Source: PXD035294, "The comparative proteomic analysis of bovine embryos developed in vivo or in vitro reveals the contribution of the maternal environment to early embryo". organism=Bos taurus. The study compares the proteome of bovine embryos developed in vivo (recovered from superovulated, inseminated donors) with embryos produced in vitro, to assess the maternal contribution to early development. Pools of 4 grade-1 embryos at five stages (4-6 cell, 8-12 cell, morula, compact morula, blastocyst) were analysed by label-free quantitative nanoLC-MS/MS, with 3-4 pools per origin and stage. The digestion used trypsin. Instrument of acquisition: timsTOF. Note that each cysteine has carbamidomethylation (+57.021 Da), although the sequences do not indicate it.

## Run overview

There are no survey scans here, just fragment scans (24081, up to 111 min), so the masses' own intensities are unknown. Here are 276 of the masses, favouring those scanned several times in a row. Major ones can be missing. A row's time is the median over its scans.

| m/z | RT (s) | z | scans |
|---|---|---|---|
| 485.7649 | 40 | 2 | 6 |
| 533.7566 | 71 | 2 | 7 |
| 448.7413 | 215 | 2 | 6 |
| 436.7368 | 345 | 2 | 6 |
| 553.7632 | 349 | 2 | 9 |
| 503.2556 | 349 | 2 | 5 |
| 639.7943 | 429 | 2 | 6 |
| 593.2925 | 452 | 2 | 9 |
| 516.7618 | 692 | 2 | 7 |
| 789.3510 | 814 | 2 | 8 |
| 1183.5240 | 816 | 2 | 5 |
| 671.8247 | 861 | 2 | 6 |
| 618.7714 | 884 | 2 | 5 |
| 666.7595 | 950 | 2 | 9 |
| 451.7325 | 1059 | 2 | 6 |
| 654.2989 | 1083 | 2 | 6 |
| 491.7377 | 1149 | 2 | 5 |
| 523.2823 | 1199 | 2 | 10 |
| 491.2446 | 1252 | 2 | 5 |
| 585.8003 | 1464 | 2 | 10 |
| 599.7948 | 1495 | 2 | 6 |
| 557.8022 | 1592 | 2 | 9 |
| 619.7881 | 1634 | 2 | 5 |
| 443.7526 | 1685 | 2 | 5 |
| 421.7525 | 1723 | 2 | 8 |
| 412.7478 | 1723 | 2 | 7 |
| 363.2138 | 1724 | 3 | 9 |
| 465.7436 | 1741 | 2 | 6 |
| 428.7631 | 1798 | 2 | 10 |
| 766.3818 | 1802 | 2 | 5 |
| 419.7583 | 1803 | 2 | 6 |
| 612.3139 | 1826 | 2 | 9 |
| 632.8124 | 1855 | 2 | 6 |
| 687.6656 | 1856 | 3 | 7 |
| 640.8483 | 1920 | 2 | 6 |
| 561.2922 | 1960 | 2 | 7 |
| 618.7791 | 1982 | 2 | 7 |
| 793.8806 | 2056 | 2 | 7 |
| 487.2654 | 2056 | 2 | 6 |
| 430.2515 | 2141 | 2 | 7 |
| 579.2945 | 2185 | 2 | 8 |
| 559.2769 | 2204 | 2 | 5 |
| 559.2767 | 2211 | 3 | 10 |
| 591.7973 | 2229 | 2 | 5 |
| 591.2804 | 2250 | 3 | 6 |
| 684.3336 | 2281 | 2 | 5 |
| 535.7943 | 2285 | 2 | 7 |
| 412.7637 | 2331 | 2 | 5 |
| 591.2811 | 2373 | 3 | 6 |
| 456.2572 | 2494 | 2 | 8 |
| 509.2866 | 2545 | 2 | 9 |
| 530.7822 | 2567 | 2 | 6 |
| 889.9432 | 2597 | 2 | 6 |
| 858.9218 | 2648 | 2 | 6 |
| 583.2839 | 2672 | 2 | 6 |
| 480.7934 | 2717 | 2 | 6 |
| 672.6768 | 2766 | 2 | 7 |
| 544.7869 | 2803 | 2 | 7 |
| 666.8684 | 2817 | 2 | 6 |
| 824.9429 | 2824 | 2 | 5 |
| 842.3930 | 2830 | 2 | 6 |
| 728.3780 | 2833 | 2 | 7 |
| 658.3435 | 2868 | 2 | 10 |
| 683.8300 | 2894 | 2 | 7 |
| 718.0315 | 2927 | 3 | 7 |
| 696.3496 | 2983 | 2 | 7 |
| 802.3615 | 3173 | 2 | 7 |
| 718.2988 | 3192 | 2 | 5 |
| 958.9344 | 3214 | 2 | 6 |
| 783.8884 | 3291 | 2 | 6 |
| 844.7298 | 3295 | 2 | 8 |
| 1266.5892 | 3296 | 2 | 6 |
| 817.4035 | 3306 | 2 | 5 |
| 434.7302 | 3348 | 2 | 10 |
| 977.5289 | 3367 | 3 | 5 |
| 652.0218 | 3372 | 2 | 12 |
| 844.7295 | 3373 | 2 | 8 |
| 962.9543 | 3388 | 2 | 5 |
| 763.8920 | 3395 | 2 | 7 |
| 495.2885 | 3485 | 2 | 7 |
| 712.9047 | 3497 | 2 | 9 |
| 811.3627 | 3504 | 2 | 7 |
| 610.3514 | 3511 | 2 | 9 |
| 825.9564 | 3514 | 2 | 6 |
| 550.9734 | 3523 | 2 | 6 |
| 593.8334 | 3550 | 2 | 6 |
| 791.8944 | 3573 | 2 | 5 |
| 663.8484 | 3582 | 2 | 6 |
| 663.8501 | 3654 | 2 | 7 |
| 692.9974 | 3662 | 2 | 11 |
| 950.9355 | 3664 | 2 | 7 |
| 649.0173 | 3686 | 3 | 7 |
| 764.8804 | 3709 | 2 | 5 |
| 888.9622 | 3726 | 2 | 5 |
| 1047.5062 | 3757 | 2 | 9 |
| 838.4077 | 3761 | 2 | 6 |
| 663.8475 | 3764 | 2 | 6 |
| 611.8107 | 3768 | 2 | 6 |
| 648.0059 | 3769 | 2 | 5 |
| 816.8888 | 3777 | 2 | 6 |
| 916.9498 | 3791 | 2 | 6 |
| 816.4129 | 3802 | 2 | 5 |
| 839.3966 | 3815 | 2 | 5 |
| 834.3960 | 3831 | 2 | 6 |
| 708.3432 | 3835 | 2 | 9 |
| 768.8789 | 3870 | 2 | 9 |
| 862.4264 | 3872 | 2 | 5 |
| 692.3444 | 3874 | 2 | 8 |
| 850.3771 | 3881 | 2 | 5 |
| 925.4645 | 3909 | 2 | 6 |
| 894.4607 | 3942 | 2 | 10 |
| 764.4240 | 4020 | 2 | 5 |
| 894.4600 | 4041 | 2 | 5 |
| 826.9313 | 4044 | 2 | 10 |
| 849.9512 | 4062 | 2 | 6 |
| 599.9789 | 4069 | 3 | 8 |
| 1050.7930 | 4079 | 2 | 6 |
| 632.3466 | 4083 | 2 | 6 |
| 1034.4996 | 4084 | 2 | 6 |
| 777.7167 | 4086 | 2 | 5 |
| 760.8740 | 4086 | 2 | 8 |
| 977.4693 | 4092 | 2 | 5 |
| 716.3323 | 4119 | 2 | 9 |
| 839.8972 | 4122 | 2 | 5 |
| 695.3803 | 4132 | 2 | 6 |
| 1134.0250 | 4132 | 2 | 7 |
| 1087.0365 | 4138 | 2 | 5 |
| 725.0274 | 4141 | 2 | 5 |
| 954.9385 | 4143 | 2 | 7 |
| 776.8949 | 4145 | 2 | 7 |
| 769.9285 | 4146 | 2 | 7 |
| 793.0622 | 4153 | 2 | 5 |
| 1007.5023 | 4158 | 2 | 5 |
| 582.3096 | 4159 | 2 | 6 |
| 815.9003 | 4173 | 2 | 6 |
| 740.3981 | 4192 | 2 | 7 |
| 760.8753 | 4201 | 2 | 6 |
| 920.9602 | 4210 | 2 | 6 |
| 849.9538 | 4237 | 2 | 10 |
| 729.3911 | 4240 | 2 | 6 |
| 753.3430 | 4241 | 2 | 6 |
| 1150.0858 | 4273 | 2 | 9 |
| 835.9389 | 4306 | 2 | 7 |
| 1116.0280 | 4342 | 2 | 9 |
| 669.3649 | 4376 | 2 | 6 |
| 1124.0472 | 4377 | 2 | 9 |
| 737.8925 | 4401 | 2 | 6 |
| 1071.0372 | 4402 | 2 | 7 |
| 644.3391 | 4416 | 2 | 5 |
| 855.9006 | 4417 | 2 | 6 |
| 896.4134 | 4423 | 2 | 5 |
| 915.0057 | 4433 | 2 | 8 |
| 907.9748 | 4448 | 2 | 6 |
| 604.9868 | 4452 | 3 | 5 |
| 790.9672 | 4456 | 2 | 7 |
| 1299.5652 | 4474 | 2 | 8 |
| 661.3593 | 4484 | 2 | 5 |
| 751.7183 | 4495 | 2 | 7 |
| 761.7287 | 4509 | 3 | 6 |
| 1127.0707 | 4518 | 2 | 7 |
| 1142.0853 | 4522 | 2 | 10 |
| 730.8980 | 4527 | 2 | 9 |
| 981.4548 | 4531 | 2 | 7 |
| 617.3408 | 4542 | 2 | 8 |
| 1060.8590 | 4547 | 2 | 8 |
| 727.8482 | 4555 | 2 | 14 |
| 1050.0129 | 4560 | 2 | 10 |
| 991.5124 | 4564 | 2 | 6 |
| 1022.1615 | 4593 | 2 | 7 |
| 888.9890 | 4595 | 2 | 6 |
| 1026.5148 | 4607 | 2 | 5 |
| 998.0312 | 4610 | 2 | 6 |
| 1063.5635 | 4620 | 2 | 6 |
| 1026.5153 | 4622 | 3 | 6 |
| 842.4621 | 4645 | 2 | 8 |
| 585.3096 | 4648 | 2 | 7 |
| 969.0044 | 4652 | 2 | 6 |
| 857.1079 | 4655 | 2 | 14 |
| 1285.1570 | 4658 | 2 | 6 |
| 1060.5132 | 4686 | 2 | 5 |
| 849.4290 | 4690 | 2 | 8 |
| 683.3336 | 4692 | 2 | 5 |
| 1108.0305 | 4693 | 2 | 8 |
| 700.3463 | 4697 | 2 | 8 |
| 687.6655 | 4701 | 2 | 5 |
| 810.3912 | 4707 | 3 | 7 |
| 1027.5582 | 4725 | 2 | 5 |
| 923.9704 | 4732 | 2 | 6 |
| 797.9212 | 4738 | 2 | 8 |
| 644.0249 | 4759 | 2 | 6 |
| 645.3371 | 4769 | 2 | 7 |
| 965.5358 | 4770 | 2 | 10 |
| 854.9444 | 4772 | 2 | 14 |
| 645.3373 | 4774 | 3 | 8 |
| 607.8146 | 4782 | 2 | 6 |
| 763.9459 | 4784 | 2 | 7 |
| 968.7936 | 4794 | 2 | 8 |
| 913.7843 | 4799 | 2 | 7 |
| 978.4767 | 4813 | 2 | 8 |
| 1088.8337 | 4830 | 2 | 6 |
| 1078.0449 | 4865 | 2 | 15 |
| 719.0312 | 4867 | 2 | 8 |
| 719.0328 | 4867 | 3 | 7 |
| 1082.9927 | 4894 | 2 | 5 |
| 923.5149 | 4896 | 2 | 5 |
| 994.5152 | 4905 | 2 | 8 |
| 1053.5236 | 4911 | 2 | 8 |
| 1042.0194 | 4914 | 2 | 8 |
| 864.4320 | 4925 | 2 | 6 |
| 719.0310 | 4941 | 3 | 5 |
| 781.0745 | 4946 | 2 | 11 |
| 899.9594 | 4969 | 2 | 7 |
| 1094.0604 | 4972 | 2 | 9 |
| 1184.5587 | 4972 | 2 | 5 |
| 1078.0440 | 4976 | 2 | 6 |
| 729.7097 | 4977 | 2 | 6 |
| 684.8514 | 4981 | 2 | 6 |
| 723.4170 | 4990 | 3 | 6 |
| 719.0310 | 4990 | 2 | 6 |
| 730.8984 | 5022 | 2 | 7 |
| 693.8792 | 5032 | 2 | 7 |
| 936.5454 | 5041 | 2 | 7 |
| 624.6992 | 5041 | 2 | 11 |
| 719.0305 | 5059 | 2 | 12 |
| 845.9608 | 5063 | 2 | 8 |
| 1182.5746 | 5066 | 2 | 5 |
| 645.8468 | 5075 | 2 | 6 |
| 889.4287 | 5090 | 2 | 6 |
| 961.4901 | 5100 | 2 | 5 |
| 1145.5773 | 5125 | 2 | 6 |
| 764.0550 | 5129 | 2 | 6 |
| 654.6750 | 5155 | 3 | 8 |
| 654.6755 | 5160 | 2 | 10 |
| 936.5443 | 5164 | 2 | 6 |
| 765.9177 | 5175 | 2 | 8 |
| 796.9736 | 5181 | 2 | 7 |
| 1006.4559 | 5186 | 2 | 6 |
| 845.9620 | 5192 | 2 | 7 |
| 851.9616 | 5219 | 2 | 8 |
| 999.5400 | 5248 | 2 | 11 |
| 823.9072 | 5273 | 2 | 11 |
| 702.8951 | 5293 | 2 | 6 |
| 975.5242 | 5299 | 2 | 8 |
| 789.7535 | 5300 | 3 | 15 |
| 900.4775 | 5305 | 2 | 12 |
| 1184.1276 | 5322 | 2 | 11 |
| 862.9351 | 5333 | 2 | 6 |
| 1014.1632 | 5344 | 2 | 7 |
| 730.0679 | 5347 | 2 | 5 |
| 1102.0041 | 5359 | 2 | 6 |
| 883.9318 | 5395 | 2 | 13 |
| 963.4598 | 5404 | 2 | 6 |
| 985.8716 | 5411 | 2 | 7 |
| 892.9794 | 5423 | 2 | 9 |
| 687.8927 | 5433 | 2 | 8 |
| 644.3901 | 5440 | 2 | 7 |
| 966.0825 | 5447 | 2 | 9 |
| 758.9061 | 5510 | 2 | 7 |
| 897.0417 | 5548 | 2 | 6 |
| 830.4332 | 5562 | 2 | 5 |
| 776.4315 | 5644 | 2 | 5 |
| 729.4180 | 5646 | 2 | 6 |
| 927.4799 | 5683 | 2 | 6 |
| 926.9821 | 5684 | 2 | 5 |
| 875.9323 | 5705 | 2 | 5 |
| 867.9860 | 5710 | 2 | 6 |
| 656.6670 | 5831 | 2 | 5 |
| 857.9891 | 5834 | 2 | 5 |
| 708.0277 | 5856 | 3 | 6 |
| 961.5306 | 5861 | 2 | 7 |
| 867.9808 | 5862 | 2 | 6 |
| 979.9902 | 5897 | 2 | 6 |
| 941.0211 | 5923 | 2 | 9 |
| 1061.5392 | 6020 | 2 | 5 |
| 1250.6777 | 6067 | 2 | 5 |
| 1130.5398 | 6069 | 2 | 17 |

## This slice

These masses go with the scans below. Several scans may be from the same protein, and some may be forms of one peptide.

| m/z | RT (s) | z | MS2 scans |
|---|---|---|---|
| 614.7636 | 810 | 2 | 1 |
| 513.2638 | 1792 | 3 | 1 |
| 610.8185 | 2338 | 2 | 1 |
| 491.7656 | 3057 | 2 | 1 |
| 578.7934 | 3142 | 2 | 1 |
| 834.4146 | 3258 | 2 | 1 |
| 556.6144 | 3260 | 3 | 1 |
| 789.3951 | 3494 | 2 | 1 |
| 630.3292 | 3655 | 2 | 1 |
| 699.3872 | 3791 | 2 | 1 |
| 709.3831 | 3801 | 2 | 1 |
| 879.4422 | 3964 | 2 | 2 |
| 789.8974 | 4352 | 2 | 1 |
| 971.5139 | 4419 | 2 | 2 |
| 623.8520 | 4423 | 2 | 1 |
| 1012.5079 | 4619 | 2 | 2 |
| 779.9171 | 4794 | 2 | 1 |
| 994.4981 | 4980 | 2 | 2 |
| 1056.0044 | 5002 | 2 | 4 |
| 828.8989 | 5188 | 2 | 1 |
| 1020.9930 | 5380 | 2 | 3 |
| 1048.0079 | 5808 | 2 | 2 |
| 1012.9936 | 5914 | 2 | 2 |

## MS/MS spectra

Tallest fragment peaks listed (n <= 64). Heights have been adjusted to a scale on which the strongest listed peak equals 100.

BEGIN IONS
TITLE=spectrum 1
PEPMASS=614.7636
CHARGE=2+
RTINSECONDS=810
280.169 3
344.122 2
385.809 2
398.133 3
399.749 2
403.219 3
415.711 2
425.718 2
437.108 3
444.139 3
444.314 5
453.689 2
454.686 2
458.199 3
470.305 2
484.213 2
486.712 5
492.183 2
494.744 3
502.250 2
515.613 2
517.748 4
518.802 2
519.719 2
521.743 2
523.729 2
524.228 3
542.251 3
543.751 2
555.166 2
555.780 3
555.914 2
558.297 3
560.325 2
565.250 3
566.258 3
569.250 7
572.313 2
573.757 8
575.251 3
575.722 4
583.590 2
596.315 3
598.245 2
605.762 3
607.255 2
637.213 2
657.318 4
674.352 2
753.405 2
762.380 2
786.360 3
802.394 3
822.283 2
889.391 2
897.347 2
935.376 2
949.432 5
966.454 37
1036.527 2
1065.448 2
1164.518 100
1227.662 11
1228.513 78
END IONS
Best hit: M(+15.99)DYEDDRLR
ID confidence: fairly high
Fragment annotation:
280.169 y(4)^2
674.352 y(5)
966.454 y(7)
555.166 b(4)
786.360 y(6)-17
949.432 y(7)-17
398.133 a(3)
605.762 precursor-18^2

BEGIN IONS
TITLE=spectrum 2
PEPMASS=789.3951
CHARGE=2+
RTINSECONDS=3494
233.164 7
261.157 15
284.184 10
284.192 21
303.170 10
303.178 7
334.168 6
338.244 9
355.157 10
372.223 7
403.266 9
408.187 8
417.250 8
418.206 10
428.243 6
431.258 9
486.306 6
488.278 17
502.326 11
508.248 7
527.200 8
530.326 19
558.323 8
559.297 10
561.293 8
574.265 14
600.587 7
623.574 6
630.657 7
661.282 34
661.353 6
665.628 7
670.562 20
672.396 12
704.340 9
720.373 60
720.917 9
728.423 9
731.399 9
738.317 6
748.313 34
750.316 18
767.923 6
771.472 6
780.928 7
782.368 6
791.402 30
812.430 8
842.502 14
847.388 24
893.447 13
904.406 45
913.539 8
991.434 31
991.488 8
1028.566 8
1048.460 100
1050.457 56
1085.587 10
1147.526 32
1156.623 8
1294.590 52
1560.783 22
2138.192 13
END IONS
Best hit: GILFVGSGVSGGEDGAR
ID confidence: high
Fragment annotation:
303.178 y(3)
418.206 y(4)
661.282 y(7)
748.313 y(8)
847.388 y(9)
904.406 y(10)
991.434 y(11)
1048.460 y(12)
1147.526 y(13)
574.265 y(13)^2
1294.590 y(14)
704.340 y(15)^2
284.192 b(3)
431.258 b(4)
530.326 b(5)
731.399 b(8)
403.266 a(4)
233.164 internal LF-28
261.157 internal LF

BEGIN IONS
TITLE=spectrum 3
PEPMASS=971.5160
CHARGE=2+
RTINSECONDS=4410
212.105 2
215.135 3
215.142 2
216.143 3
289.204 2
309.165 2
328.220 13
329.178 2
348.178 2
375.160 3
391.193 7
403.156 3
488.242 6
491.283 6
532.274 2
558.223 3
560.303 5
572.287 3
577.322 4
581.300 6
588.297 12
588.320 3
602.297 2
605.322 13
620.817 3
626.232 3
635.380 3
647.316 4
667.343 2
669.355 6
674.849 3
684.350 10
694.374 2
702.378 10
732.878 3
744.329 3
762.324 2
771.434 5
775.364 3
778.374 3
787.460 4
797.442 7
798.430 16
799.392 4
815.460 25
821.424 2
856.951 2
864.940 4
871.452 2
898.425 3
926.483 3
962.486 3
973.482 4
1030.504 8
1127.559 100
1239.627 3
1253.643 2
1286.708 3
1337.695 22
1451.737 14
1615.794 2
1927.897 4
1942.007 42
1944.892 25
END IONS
Best hit: TLLYNPLPPTNESDVIR
ID confidence: fairly high
Fragment annotation:
1030.504 y(9)
1127.559 y(10)
620.817 y(11)^2
1337.695 y(12)
669.355 y(12)^2
1451.737 y(13)
215.142 b(2)
328.220 b(3)
491.283 b(4)
605.322 b(5)
702.378 b(6)
815.460 b(7)
799.392 y(14)-17^2
588.297 b(5)-17
797.442 b(7)-18
798.430 b(7)-17
787.460 a(7)
1942.007 precursor
375.160 internal YNP
391.193 internal LYN

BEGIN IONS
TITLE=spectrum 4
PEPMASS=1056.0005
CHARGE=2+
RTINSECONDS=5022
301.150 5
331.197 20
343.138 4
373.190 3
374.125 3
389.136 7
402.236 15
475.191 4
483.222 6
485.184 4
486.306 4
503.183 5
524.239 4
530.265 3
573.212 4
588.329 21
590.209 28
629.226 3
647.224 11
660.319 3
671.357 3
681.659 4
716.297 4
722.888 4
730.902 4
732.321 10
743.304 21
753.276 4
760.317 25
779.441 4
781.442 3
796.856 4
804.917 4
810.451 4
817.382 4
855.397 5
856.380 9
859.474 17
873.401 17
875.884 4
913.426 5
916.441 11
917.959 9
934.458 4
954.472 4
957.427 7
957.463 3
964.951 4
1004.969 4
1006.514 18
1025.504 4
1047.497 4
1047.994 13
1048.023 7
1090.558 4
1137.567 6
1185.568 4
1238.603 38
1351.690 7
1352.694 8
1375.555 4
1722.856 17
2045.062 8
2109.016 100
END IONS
Best hit: DSWNSGIITMM(+15.99)SALSVAPSK
ID confidence: high
Fragment annotation:
331.197 y(3)
402.236 y(4)
588.329 y(6)
859.474 y(9)
1006.514 y(10)
1137.567 y(11)
1238.603 y(12)
1351.690 y(13)
804.917 y(16)^2
1722.856 y(17)
389.136 b(3)
503.183 b(4)
590.209 b(5)
647.224 b(6)
760.317 b(7)
873.401 b(8)
485.184 b(4)-18
629.226 b(6)-18
743.304 b(7)-17
855.397 b(8)-18
856.380 b(8)-17
957.427 b(9)-17
475.191 a(4)
732.321 a(7)
1047.497 precursor-17^2
1352.694 y(13) M+1

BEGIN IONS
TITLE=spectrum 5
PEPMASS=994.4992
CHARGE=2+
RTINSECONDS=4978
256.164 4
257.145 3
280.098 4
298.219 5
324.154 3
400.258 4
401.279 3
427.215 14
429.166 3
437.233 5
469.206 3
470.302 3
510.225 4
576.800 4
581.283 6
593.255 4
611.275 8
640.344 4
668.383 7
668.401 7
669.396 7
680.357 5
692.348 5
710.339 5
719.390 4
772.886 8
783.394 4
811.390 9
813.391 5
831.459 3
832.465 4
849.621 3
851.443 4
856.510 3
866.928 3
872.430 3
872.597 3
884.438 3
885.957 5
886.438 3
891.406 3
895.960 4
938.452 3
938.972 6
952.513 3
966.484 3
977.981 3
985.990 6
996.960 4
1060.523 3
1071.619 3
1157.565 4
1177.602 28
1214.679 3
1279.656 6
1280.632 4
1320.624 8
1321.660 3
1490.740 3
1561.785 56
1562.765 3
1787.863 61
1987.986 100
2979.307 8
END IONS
Best hit: LSPEPWTPETGLVTDAFK
ID confidence: fairly high
Fragment annotation:
581.283 y(5)
680.357 y(6)
1177.602 y(11)
1561.785 y(14)
1787.863 y(16)
427.215 b(4)
710.339 b(6)
811.390 b(7)
832.465 y(8)-18
772.886 y(14)-17^2
692.348 b(6)-18
1490.740 b(14)-18
783.394 a(7)
985.990 precursor-17^2
1987.986 precursor
324.154 internal PEP
611.275 internal PEPWT
Likely co-fragmented peptide: AIAELGIYPAVDPLDSTSR, charge 2, m/z 994.51; its peaks: b(3) 256.164, y(10) 1060.523, y(11) 1157.565, y(12) 1320.624

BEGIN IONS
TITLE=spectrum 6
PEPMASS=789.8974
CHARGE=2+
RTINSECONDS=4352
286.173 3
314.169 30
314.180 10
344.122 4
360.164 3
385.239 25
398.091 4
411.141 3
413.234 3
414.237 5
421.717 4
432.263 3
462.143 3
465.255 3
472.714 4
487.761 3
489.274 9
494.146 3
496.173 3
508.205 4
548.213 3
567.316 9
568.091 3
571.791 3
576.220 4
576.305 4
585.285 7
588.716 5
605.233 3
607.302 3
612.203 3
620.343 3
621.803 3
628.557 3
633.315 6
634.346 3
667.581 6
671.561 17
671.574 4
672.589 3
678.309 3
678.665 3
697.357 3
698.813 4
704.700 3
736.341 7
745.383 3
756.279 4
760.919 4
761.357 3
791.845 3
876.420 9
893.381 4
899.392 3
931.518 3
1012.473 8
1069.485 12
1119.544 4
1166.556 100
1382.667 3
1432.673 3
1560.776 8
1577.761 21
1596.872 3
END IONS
Best hit: VVDVPGLYCSGWVK
ID confidence: high
Fragment annotation:
432.263 y(3)
489.274 y(4)
576.305 y(5)
736.341 y(6)
899.392 y(7)
1012.473 y(8)
1069.485 y(9)
1166.556 y(10)
633.315 y(11)^2
314.169 b(3)
413.234 b(4)
567.316 b(6)
1432.673 b(13)
286.173 a(3)
385.239 a(4)

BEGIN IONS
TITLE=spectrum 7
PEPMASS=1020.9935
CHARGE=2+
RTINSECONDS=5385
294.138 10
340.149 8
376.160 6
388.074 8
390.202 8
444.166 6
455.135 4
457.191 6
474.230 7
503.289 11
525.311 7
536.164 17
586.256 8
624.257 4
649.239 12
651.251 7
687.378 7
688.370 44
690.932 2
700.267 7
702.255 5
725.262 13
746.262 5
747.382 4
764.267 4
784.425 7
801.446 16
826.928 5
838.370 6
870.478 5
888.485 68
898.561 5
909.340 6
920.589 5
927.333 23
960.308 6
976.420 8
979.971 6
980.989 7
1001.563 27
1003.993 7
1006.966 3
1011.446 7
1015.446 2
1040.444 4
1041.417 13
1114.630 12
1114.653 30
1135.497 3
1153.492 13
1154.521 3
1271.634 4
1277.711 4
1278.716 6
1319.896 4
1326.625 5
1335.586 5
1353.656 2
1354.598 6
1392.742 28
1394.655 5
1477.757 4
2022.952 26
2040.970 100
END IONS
Best hit: SDADM(+15.99)LDYLLSLGQISQR
ID confidence: high
Fragment annotation:
390.202 y(3)
503.289 y(4)
688.370 y(6)
801.446 y(7)
888.485 y(8)
1001.563 y(9)
1114.653 y(10)
1277.711 y(11)
1392.742 y(12)
826.928 y(14)^2
536.164 b(5)
649.239 b(6)
764.267 b(7)
927.333 b(8)
1153.492 b(10)
784.425 y(7)-17
870.478 y(8)-18
746.262 b(7)-18
909.340 b(8)-18
976.420 b(9)-64
1135.497 b(10)-18
1335.586 b(12)-18
2040.970 precursor
1278.716 y(11) M+1

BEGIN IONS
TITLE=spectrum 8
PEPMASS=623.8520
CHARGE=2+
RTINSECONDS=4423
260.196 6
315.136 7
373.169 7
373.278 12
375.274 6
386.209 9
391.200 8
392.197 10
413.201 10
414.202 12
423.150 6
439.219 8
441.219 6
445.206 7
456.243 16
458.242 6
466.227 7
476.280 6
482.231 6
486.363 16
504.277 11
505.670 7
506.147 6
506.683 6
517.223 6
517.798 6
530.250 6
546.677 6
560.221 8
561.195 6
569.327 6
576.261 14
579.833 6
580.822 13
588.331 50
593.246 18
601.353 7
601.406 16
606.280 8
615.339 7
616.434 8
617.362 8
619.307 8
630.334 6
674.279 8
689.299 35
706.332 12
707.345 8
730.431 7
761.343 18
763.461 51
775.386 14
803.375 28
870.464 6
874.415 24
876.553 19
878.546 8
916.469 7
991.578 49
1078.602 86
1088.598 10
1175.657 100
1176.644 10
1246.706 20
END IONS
Best hit: APSDLYNIILK
ID confidence: high
Fragment annotation:
260.196 y(2)
373.278 y(3)
486.363 y(4)
763.461 y(6)
876.553 y(7)
991.578 y(8)
1078.602 y(9)
1175.657 y(10)
588.331 y(10)^2
761.343 b(7)
874.415 b(8)
579.833 y(10)-17^2
466.227 b(5)-18
615.339 precursor-17^2
413.201 internal PSDL
504.277 internal LYNI
576.261 internal PSDLY

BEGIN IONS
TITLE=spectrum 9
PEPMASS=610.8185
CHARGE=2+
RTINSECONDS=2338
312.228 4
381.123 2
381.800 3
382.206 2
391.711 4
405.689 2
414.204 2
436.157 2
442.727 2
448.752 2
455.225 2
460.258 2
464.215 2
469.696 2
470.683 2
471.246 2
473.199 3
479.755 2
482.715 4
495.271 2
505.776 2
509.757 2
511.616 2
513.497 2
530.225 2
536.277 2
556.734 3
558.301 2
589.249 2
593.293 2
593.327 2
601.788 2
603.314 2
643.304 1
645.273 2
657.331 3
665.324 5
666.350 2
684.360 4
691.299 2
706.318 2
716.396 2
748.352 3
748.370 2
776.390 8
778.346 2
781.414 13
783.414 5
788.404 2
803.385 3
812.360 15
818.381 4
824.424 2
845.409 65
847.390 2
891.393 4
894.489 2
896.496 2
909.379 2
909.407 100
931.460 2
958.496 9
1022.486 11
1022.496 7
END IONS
Best hit: VVLPM(+15.99)EM(+15.99)TIR
ID confidence: high
Fragment annotation:
536.277 y(4)
665.324 y(5)
812.360 y(6)
909.407 y(7)
1022.496 y(8)
312.228 b(3)
845.409 y(7)-64
891.393 y(7)-18
958.496 y(8)-64

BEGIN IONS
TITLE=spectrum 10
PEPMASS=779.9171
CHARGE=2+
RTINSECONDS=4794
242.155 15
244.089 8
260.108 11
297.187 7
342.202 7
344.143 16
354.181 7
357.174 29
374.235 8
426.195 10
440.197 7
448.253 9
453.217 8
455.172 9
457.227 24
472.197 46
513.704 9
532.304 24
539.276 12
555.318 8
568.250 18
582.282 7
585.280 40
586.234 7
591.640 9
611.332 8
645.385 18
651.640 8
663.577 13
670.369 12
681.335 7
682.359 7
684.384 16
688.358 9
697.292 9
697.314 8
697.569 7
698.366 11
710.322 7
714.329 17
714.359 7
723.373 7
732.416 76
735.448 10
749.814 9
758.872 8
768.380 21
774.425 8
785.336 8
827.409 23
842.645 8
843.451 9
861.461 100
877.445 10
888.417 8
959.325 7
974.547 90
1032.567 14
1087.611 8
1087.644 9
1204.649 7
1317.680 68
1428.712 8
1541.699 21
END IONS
Best hit: LQDDILESLSQGIK
ID confidence: high
Fragment annotation:
532.304 y(5)
645.385 y(6)
732.416 y(7)
861.461 y(8)
974.547 y(9)
1317.680 y(12)
723.373 y(13)^2
357.174 b(3)
472.197 b(4)
585.280 b(5)
698.366 b(6)
827.409 b(7)
843.451 y(8)-18
1428.712 y(13)-17
714.359 y(13)-18^2
455.172 b(4)-17
568.250 b(5)-17
681.335 b(6)-17
670.369 a(6)
244.089 internal QD
342.202 internal DIL
344.143 internal DDI
457.227 internal DDIL

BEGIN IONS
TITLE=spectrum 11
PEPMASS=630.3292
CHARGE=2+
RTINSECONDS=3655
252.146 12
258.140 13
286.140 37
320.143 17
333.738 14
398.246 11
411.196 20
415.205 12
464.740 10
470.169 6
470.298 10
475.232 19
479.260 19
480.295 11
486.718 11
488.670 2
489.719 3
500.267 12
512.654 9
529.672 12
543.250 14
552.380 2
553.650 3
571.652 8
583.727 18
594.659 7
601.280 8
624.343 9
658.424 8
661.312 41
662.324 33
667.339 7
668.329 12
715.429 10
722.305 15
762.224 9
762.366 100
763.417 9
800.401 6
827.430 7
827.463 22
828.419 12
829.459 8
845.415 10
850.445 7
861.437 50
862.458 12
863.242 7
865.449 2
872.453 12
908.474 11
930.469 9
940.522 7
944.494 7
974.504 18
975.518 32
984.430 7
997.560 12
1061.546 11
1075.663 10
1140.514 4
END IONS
Best hit: DGLLVTWYHR
ID confidence: high
Fragment annotation:
475.232 y(3)
661.312 y(4)
762.366 y(5)
861.437 y(6)
974.504 y(7)
286.140 b(3)
479.260 y(7)-17^2
930.469 b(8)-18
258.140 a(3)

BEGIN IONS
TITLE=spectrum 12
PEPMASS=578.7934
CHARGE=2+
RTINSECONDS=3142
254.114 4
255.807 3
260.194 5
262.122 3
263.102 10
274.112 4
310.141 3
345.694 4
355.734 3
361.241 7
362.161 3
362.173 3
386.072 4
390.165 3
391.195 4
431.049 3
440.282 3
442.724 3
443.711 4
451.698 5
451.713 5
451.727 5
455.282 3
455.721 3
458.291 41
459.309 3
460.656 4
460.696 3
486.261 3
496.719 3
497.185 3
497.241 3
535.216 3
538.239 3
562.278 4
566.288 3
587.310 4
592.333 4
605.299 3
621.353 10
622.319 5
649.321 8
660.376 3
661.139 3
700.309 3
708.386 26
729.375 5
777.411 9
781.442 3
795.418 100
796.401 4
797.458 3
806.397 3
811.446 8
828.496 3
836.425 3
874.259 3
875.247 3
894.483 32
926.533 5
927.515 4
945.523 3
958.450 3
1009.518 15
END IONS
Best hit: FDVSSYPTLK
ID confidence: high
Fragment annotation:
260.194 y(2)
361.241 y(3)
458.291 y(4)
621.353 y(5)
708.386 y(6)
795.418 y(7)
894.483 y(8)
1009.518 y(9)
263.102 b(2)
362.173 b(3)
440.282 y(4)-18
345.694 y(6)-18^2
777.411 y(7)-18

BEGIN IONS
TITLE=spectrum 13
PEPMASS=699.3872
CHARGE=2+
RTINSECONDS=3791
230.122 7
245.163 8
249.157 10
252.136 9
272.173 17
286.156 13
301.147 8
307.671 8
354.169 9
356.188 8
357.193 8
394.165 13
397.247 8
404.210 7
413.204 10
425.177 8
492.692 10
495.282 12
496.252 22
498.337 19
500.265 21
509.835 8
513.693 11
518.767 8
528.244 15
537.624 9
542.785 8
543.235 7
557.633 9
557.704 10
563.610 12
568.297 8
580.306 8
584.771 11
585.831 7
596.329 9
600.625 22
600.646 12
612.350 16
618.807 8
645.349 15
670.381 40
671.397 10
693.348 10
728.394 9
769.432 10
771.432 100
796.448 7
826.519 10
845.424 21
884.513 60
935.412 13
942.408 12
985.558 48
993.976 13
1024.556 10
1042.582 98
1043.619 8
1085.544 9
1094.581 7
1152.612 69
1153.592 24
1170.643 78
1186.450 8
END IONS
Best hit: NIQGTITGDILPR
ID confidence: high
Fragment annotation:
272.173 y(2)
498.337 y(4)
670.381 y(6)
771.432 y(7)
884.513 y(8)
985.558 y(9)
1042.582 y(10)
1170.643 y(11)
585.831 y(11)^2
356.188 b(3)
413.204 b(4)
728.394 b(7)
596.329 y(5)-17
1024.556 y(10)-18
1152.612 y(11)-18
1153.592 y(11)-17
496.252 b(5)-18

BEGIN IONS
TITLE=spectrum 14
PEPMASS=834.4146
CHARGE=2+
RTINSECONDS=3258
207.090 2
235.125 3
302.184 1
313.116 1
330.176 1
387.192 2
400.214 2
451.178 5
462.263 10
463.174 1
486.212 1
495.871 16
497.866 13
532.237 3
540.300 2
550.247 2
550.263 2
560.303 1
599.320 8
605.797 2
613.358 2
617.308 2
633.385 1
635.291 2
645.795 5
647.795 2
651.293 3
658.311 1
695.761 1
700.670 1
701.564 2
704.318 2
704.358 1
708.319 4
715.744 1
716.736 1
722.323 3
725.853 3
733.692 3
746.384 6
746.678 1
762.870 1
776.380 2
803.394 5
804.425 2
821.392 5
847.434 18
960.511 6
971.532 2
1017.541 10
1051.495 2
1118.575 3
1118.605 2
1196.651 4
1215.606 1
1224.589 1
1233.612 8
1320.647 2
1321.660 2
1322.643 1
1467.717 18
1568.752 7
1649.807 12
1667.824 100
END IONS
Best hit: VTFSDTGITFHSVTR
ID confidence: high
Fragment annotation:
462.263 y(4)
599.320 y(5)
746.384 y(6)
847.434 y(7)
960.511 y(8)
1017.541 y(9)
1118.605 y(10)
1233.612 y(11)
617.308 y(11)^2
1320.647 y(12)
1467.717 y(13)
1568.752 y(14)
550.247 b(5)
651.293 b(6)
708.319 b(7)
821.392 b(8)
1215.606 y(11)-18
725.853 y(13)-17^2
776.380 y(14)-17^2
330.176 b(3)-18
532.237 b(5)-18
803.394 b(8)-18
1051.495 b(10)-18
1667.824 precursor
451.178 internal TFSD
1321.660 y(12) M+1

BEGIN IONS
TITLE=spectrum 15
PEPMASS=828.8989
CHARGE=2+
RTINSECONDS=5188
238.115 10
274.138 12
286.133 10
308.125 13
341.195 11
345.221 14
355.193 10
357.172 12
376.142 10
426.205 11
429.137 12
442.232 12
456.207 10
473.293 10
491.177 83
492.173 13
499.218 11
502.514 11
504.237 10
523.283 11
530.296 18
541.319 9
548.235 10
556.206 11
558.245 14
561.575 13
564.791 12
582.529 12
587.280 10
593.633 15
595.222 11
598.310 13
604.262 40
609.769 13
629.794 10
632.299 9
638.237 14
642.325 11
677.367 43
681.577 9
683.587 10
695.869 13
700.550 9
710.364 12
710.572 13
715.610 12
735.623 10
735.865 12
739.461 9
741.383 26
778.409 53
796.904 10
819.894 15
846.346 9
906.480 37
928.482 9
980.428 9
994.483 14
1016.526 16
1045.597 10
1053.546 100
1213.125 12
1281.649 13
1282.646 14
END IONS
Best hit: DM(+15.99)LDIFQTFGQAVR
ID confidence: high
Fragment annotation:
345.221 y(3)
530.296 y(5)
677.367 y(6)
778.409 y(7)
906.480 y(8)
1053.546 y(9)
1281.649 y(11)
491.177 b(4)
604.262 b(5)
980.428 b(8)
796.904 precursor-64^2
819.894 precursor-18^2
1282.646 y(11) M+1

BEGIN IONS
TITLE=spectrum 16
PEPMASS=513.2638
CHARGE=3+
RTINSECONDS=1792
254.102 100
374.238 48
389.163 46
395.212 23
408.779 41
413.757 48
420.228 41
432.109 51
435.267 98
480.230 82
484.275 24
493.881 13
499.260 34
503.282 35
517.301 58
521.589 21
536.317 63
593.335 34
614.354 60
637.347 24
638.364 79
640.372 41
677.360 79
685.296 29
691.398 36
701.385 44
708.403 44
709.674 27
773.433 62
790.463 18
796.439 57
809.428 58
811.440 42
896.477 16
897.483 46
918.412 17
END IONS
Best hit: no confident match

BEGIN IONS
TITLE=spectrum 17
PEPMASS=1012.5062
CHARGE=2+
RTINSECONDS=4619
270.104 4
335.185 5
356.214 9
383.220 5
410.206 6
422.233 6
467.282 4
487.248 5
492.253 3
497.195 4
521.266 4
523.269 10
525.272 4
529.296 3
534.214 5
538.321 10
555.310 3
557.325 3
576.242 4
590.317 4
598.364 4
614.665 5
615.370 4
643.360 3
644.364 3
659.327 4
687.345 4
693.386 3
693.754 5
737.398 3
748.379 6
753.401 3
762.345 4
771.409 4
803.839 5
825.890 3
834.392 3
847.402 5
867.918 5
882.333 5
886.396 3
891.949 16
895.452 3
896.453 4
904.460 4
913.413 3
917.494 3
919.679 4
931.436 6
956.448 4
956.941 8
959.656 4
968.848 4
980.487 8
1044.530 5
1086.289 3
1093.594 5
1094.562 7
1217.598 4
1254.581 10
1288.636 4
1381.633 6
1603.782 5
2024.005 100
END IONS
Best hit: LELSSLQCLNETLTSSTK
ID confidence: fairly high
Fragment annotation:
335.185 y(3)
523.269 y(5)
737.398 y(7)
980.487 y(9)
1381.633 y(12)
356.214 b(3)
643.360 b(6)
771.409 b(7)
931.436 b(8)
1044.530 b(9)
825.890 y(15)-18^2
753.401 b(7)-18
615.370 a(6)
2024.005 precursor

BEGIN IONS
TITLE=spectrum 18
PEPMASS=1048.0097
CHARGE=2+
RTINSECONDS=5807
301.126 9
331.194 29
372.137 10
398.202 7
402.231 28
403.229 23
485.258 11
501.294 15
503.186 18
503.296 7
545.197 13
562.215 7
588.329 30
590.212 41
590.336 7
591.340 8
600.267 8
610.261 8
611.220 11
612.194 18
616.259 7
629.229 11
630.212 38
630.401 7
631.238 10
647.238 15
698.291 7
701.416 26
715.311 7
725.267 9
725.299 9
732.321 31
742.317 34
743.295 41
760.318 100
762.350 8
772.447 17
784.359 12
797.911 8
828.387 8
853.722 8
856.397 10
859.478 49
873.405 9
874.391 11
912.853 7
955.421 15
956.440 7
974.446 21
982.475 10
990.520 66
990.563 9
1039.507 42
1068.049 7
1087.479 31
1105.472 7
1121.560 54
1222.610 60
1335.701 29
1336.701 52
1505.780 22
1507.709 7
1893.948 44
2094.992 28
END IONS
Relative to scan 4, this peptide measures about 15.98 Da lighter. Recurring here: scan 4's b(5), b(6), b(7), b(8), y(3), y(4), y(6) and y(9). Shifted by that mass: scan 4's y(10) to 990.520, y(11) to 1121.560, y(12) to 1222.610, y(13) to 1335.701.
Best hit: DSWNSGIITMMSALSVAPSK
ID confidence: high
Fragment annotation:
331.194 y(3)
402.231 y(4)
501.294 y(5)
588.329 y(6)
701.416 y(7)
772.447 y(8)
859.478 y(9)
990.520 y(10)
1121.560 y(11)
1222.610 y(12)
1335.701 y(13)
1505.780 y(15)
503.186 b(4)
590.212 b(5)
647.238 b(6)
760.318 b(7)
873.405 b(8)
974.446 b(9)
1105.472 b(10)
629.229 b(6)-18
630.212 b(6)-17
742.317 b(7)-18
743.295 b(7)-17
956.440 b(9)-18
1087.479 b(10)-18
732.321 a(7)
1039.507 precursor-17^2
2094.992 precursor
301.126 internal WN

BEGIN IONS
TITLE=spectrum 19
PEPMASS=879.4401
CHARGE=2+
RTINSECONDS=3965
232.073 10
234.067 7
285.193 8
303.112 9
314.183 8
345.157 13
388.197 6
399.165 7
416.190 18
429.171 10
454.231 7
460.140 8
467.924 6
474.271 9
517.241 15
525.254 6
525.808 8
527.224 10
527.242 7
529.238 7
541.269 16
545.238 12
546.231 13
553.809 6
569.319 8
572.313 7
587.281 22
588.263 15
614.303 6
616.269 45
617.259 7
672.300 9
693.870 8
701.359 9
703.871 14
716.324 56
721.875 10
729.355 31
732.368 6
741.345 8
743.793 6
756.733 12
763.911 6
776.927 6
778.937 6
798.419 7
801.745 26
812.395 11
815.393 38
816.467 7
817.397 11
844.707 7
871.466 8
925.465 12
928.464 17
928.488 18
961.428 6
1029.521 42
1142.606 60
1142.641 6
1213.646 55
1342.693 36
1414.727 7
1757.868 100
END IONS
Best hit: ACLAEAITLVESTHSR
ID confidence: high
Fragment annotation:
587.281 y(5)
716.324 y(6)
815.393 y(7)
928.488 y(8)
1029.521 y(9)
1142.606 y(10)
1213.646 y(11)
1342.693 y(12)
763.911 y(14)^2
232.073 b(2)
345.157 b(3)
416.190 b(4)
545.238 b(5)
616.269 b(6)
729.355 b(7)
527.224 b(5)-18
812.395 b(8)-18
925.465 b(9)-18
388.197 a(4)
517.241 a(5)
701.359 a(7)
1757.868 precursor

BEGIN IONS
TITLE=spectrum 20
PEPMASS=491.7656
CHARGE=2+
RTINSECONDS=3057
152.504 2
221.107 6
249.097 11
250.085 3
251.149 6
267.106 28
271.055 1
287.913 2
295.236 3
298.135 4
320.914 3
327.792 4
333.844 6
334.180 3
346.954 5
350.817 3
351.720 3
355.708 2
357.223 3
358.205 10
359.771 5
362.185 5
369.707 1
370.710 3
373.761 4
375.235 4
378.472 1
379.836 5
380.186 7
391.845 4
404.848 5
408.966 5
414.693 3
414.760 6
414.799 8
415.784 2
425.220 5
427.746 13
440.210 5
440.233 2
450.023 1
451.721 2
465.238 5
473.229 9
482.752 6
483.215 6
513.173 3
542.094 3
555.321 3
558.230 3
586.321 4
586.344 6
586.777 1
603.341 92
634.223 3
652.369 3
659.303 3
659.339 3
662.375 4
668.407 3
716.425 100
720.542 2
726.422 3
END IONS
Best hit: EHLQEKAK
ID confidence: low
Fragment annotation:
603.341 y(5)
716.425 y(6)
267.106 b(2)
380.186 b(3)
586.321 y(5)-17
249.097 b(2)-18
362.185 b(3)-18
251.149 internal HL

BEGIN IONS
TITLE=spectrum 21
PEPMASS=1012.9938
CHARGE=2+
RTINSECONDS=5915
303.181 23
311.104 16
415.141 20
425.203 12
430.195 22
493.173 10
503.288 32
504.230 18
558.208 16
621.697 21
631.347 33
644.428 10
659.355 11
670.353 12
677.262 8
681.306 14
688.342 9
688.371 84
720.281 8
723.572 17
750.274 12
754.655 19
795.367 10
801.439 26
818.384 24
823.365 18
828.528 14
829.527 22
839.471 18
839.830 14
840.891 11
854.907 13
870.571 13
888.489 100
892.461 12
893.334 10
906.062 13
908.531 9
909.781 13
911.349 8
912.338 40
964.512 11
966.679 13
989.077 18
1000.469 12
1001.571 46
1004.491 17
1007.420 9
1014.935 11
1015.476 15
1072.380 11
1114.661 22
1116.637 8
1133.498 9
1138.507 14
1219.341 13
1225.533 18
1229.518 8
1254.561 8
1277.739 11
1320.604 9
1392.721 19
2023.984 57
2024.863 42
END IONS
Compared with scan 7, this peptide measures about 16.00 Da lighter. Shared peaks include that scan's y(4), y(6), y(8), y(9), y(10), y(11) and y(12). Moved by the same mass: that scan's b(8) to 911.349.
Best hit: SDADMLDYLLSLGQISQR
ID confidence: high
Fragment annotation:
303.181 y(2)
503.288 y(4)
631.347 y(5)
688.371 y(6)
888.489 y(8)
1001.571 y(9)
1114.661 y(10)
1277.739 y(11)
1392.721 y(12)
911.349 b(8)
670.353 y(6)-18
893.334 b(8)-18
1004.491 precursor-17^2

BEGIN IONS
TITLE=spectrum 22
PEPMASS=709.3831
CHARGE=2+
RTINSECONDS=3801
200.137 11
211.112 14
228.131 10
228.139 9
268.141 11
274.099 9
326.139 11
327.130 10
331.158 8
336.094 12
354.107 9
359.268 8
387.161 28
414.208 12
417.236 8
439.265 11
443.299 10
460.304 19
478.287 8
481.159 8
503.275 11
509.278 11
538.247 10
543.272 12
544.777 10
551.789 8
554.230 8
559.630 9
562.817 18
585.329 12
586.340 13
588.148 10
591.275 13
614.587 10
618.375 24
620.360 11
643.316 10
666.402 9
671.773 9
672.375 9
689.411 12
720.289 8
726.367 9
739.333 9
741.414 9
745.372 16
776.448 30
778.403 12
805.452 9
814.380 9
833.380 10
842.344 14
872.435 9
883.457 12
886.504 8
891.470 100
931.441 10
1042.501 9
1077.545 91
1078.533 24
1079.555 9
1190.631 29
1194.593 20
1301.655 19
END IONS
Best hit: VQIWDSATGTLVK
ID confidence: high
Fragment annotation:
460.304 y(4)
618.375 y(6)
689.411 y(7)
776.448 y(8)
891.470 y(9)
1077.545 y(10)
1190.631 y(11)
228.131 b(2)
1301.655 y(12)-17
509.278 b(4)-18
200.137 a(2)
274.099 internal DSA
331.158 internal ATGT

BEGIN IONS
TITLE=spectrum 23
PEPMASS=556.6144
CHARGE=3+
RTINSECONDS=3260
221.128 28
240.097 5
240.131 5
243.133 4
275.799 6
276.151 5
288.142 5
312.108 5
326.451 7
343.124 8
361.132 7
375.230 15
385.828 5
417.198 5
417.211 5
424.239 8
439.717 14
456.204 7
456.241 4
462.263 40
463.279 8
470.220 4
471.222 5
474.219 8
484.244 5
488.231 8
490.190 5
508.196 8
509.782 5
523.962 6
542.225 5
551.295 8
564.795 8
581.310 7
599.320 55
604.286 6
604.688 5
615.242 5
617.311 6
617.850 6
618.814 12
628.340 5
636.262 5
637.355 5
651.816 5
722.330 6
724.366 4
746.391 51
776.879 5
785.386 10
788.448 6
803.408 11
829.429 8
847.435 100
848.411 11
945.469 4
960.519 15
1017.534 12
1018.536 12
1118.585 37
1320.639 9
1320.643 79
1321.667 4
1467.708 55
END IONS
The same neutral mass as scan 14, in a different charge state and at about the same time. Shared peaks include scan 14's y(6), y(7), y(8), y(9), y(10), y(11)^2, y(12) and y(13).
Best hit: VTFSDTGITFHSVTR
ID confidence: high
Fragment annotation:
375.230 y(3)
462.263 y(4)
599.320 y(5)
746.391 y(6)
847.435 y(7)
960.519 y(8)
1017.534 y(9)
1118.585 y(10)
617.311 y(11)^2
1320.643 y(12)
1467.708 y(13)
581.310 y(5)-18
829.429 y(7)-18
651.816 y(12)-18^2
417.211 b(4)-18
361.132 internal SDTG
1018.536 y(9) M+1

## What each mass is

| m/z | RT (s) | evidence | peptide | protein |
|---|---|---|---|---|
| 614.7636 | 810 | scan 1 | M(+15.99)DYEDDRLR | MATR3 |
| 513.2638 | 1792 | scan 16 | unassigned | - |
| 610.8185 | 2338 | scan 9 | VVLPM(+15.99)EM(+15.99)TIR | MT-CO2 |
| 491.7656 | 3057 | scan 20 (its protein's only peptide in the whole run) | EHLQEKAK (only a guess) | CCDC34, if the peptide is right (rests on one peptide) |
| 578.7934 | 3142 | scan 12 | FDVSSYPTLK | PDIA4 |
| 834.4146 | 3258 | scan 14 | VTFSDTGITFHSVTR | F11R |
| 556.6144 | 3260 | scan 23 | VTFSDTGITFHSVTR | F11R |
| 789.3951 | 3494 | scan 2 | GILFVGSGVSGGEDGAR | PGD |
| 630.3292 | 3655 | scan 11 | DGLLVTWYHR | FAM151A |
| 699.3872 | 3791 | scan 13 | NIQGTITGDILPR | UTP20 |
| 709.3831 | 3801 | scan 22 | VQIWDSATGTLVK | UTP4 |
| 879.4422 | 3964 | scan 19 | ACLAEAITLVESTHSR | MMAA |
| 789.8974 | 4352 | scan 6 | VVDVPGLYCSGWVK | FDXR |
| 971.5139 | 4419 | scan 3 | TLLYNPLPPTNESDVIR | UTP4 |
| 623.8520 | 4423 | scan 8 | APSDLYNIILK | CAPN1 |
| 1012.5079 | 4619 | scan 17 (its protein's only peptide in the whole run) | LELSSLQCLNETLTSSTK | DNAJC2 (rests on one peptide) |
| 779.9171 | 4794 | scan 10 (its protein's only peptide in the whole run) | LQDDILESLSQGIK | DENND2D (rests on one peptide) |
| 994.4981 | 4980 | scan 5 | LSPEPWTPETGLVTDAFK | ACSL3 |
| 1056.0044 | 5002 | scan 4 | DSWNSGIITMM(+15.99)SALSVAPSK | MICOS13 |
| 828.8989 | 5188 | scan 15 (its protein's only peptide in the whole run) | DM(+15.99)LDIFQTFGQAVR | SPPL2B (rests on one peptide) |
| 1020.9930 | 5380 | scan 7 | SDADM(+15.99)LDYLLSLGQISQR | FAM151A |
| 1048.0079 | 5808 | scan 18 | DSWNSGIITMMSALSVAPSK | MICOS13 |
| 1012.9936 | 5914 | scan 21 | SDADMLDYLLSLGQISQR | FAM151A |

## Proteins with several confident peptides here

- Scans 3 and 22: 2 peptides of UTP4 small subunit processome component (UTP4, A0A3Q1NJN2). These scans cover residues 188-200 and 588-604 of its 656 residues.
- Scans 7, 11 and 21: 2 peptides of Protein FAM151A (FAM151A, F1N3E9). These scans cover residues 49-76 of its 586 residues.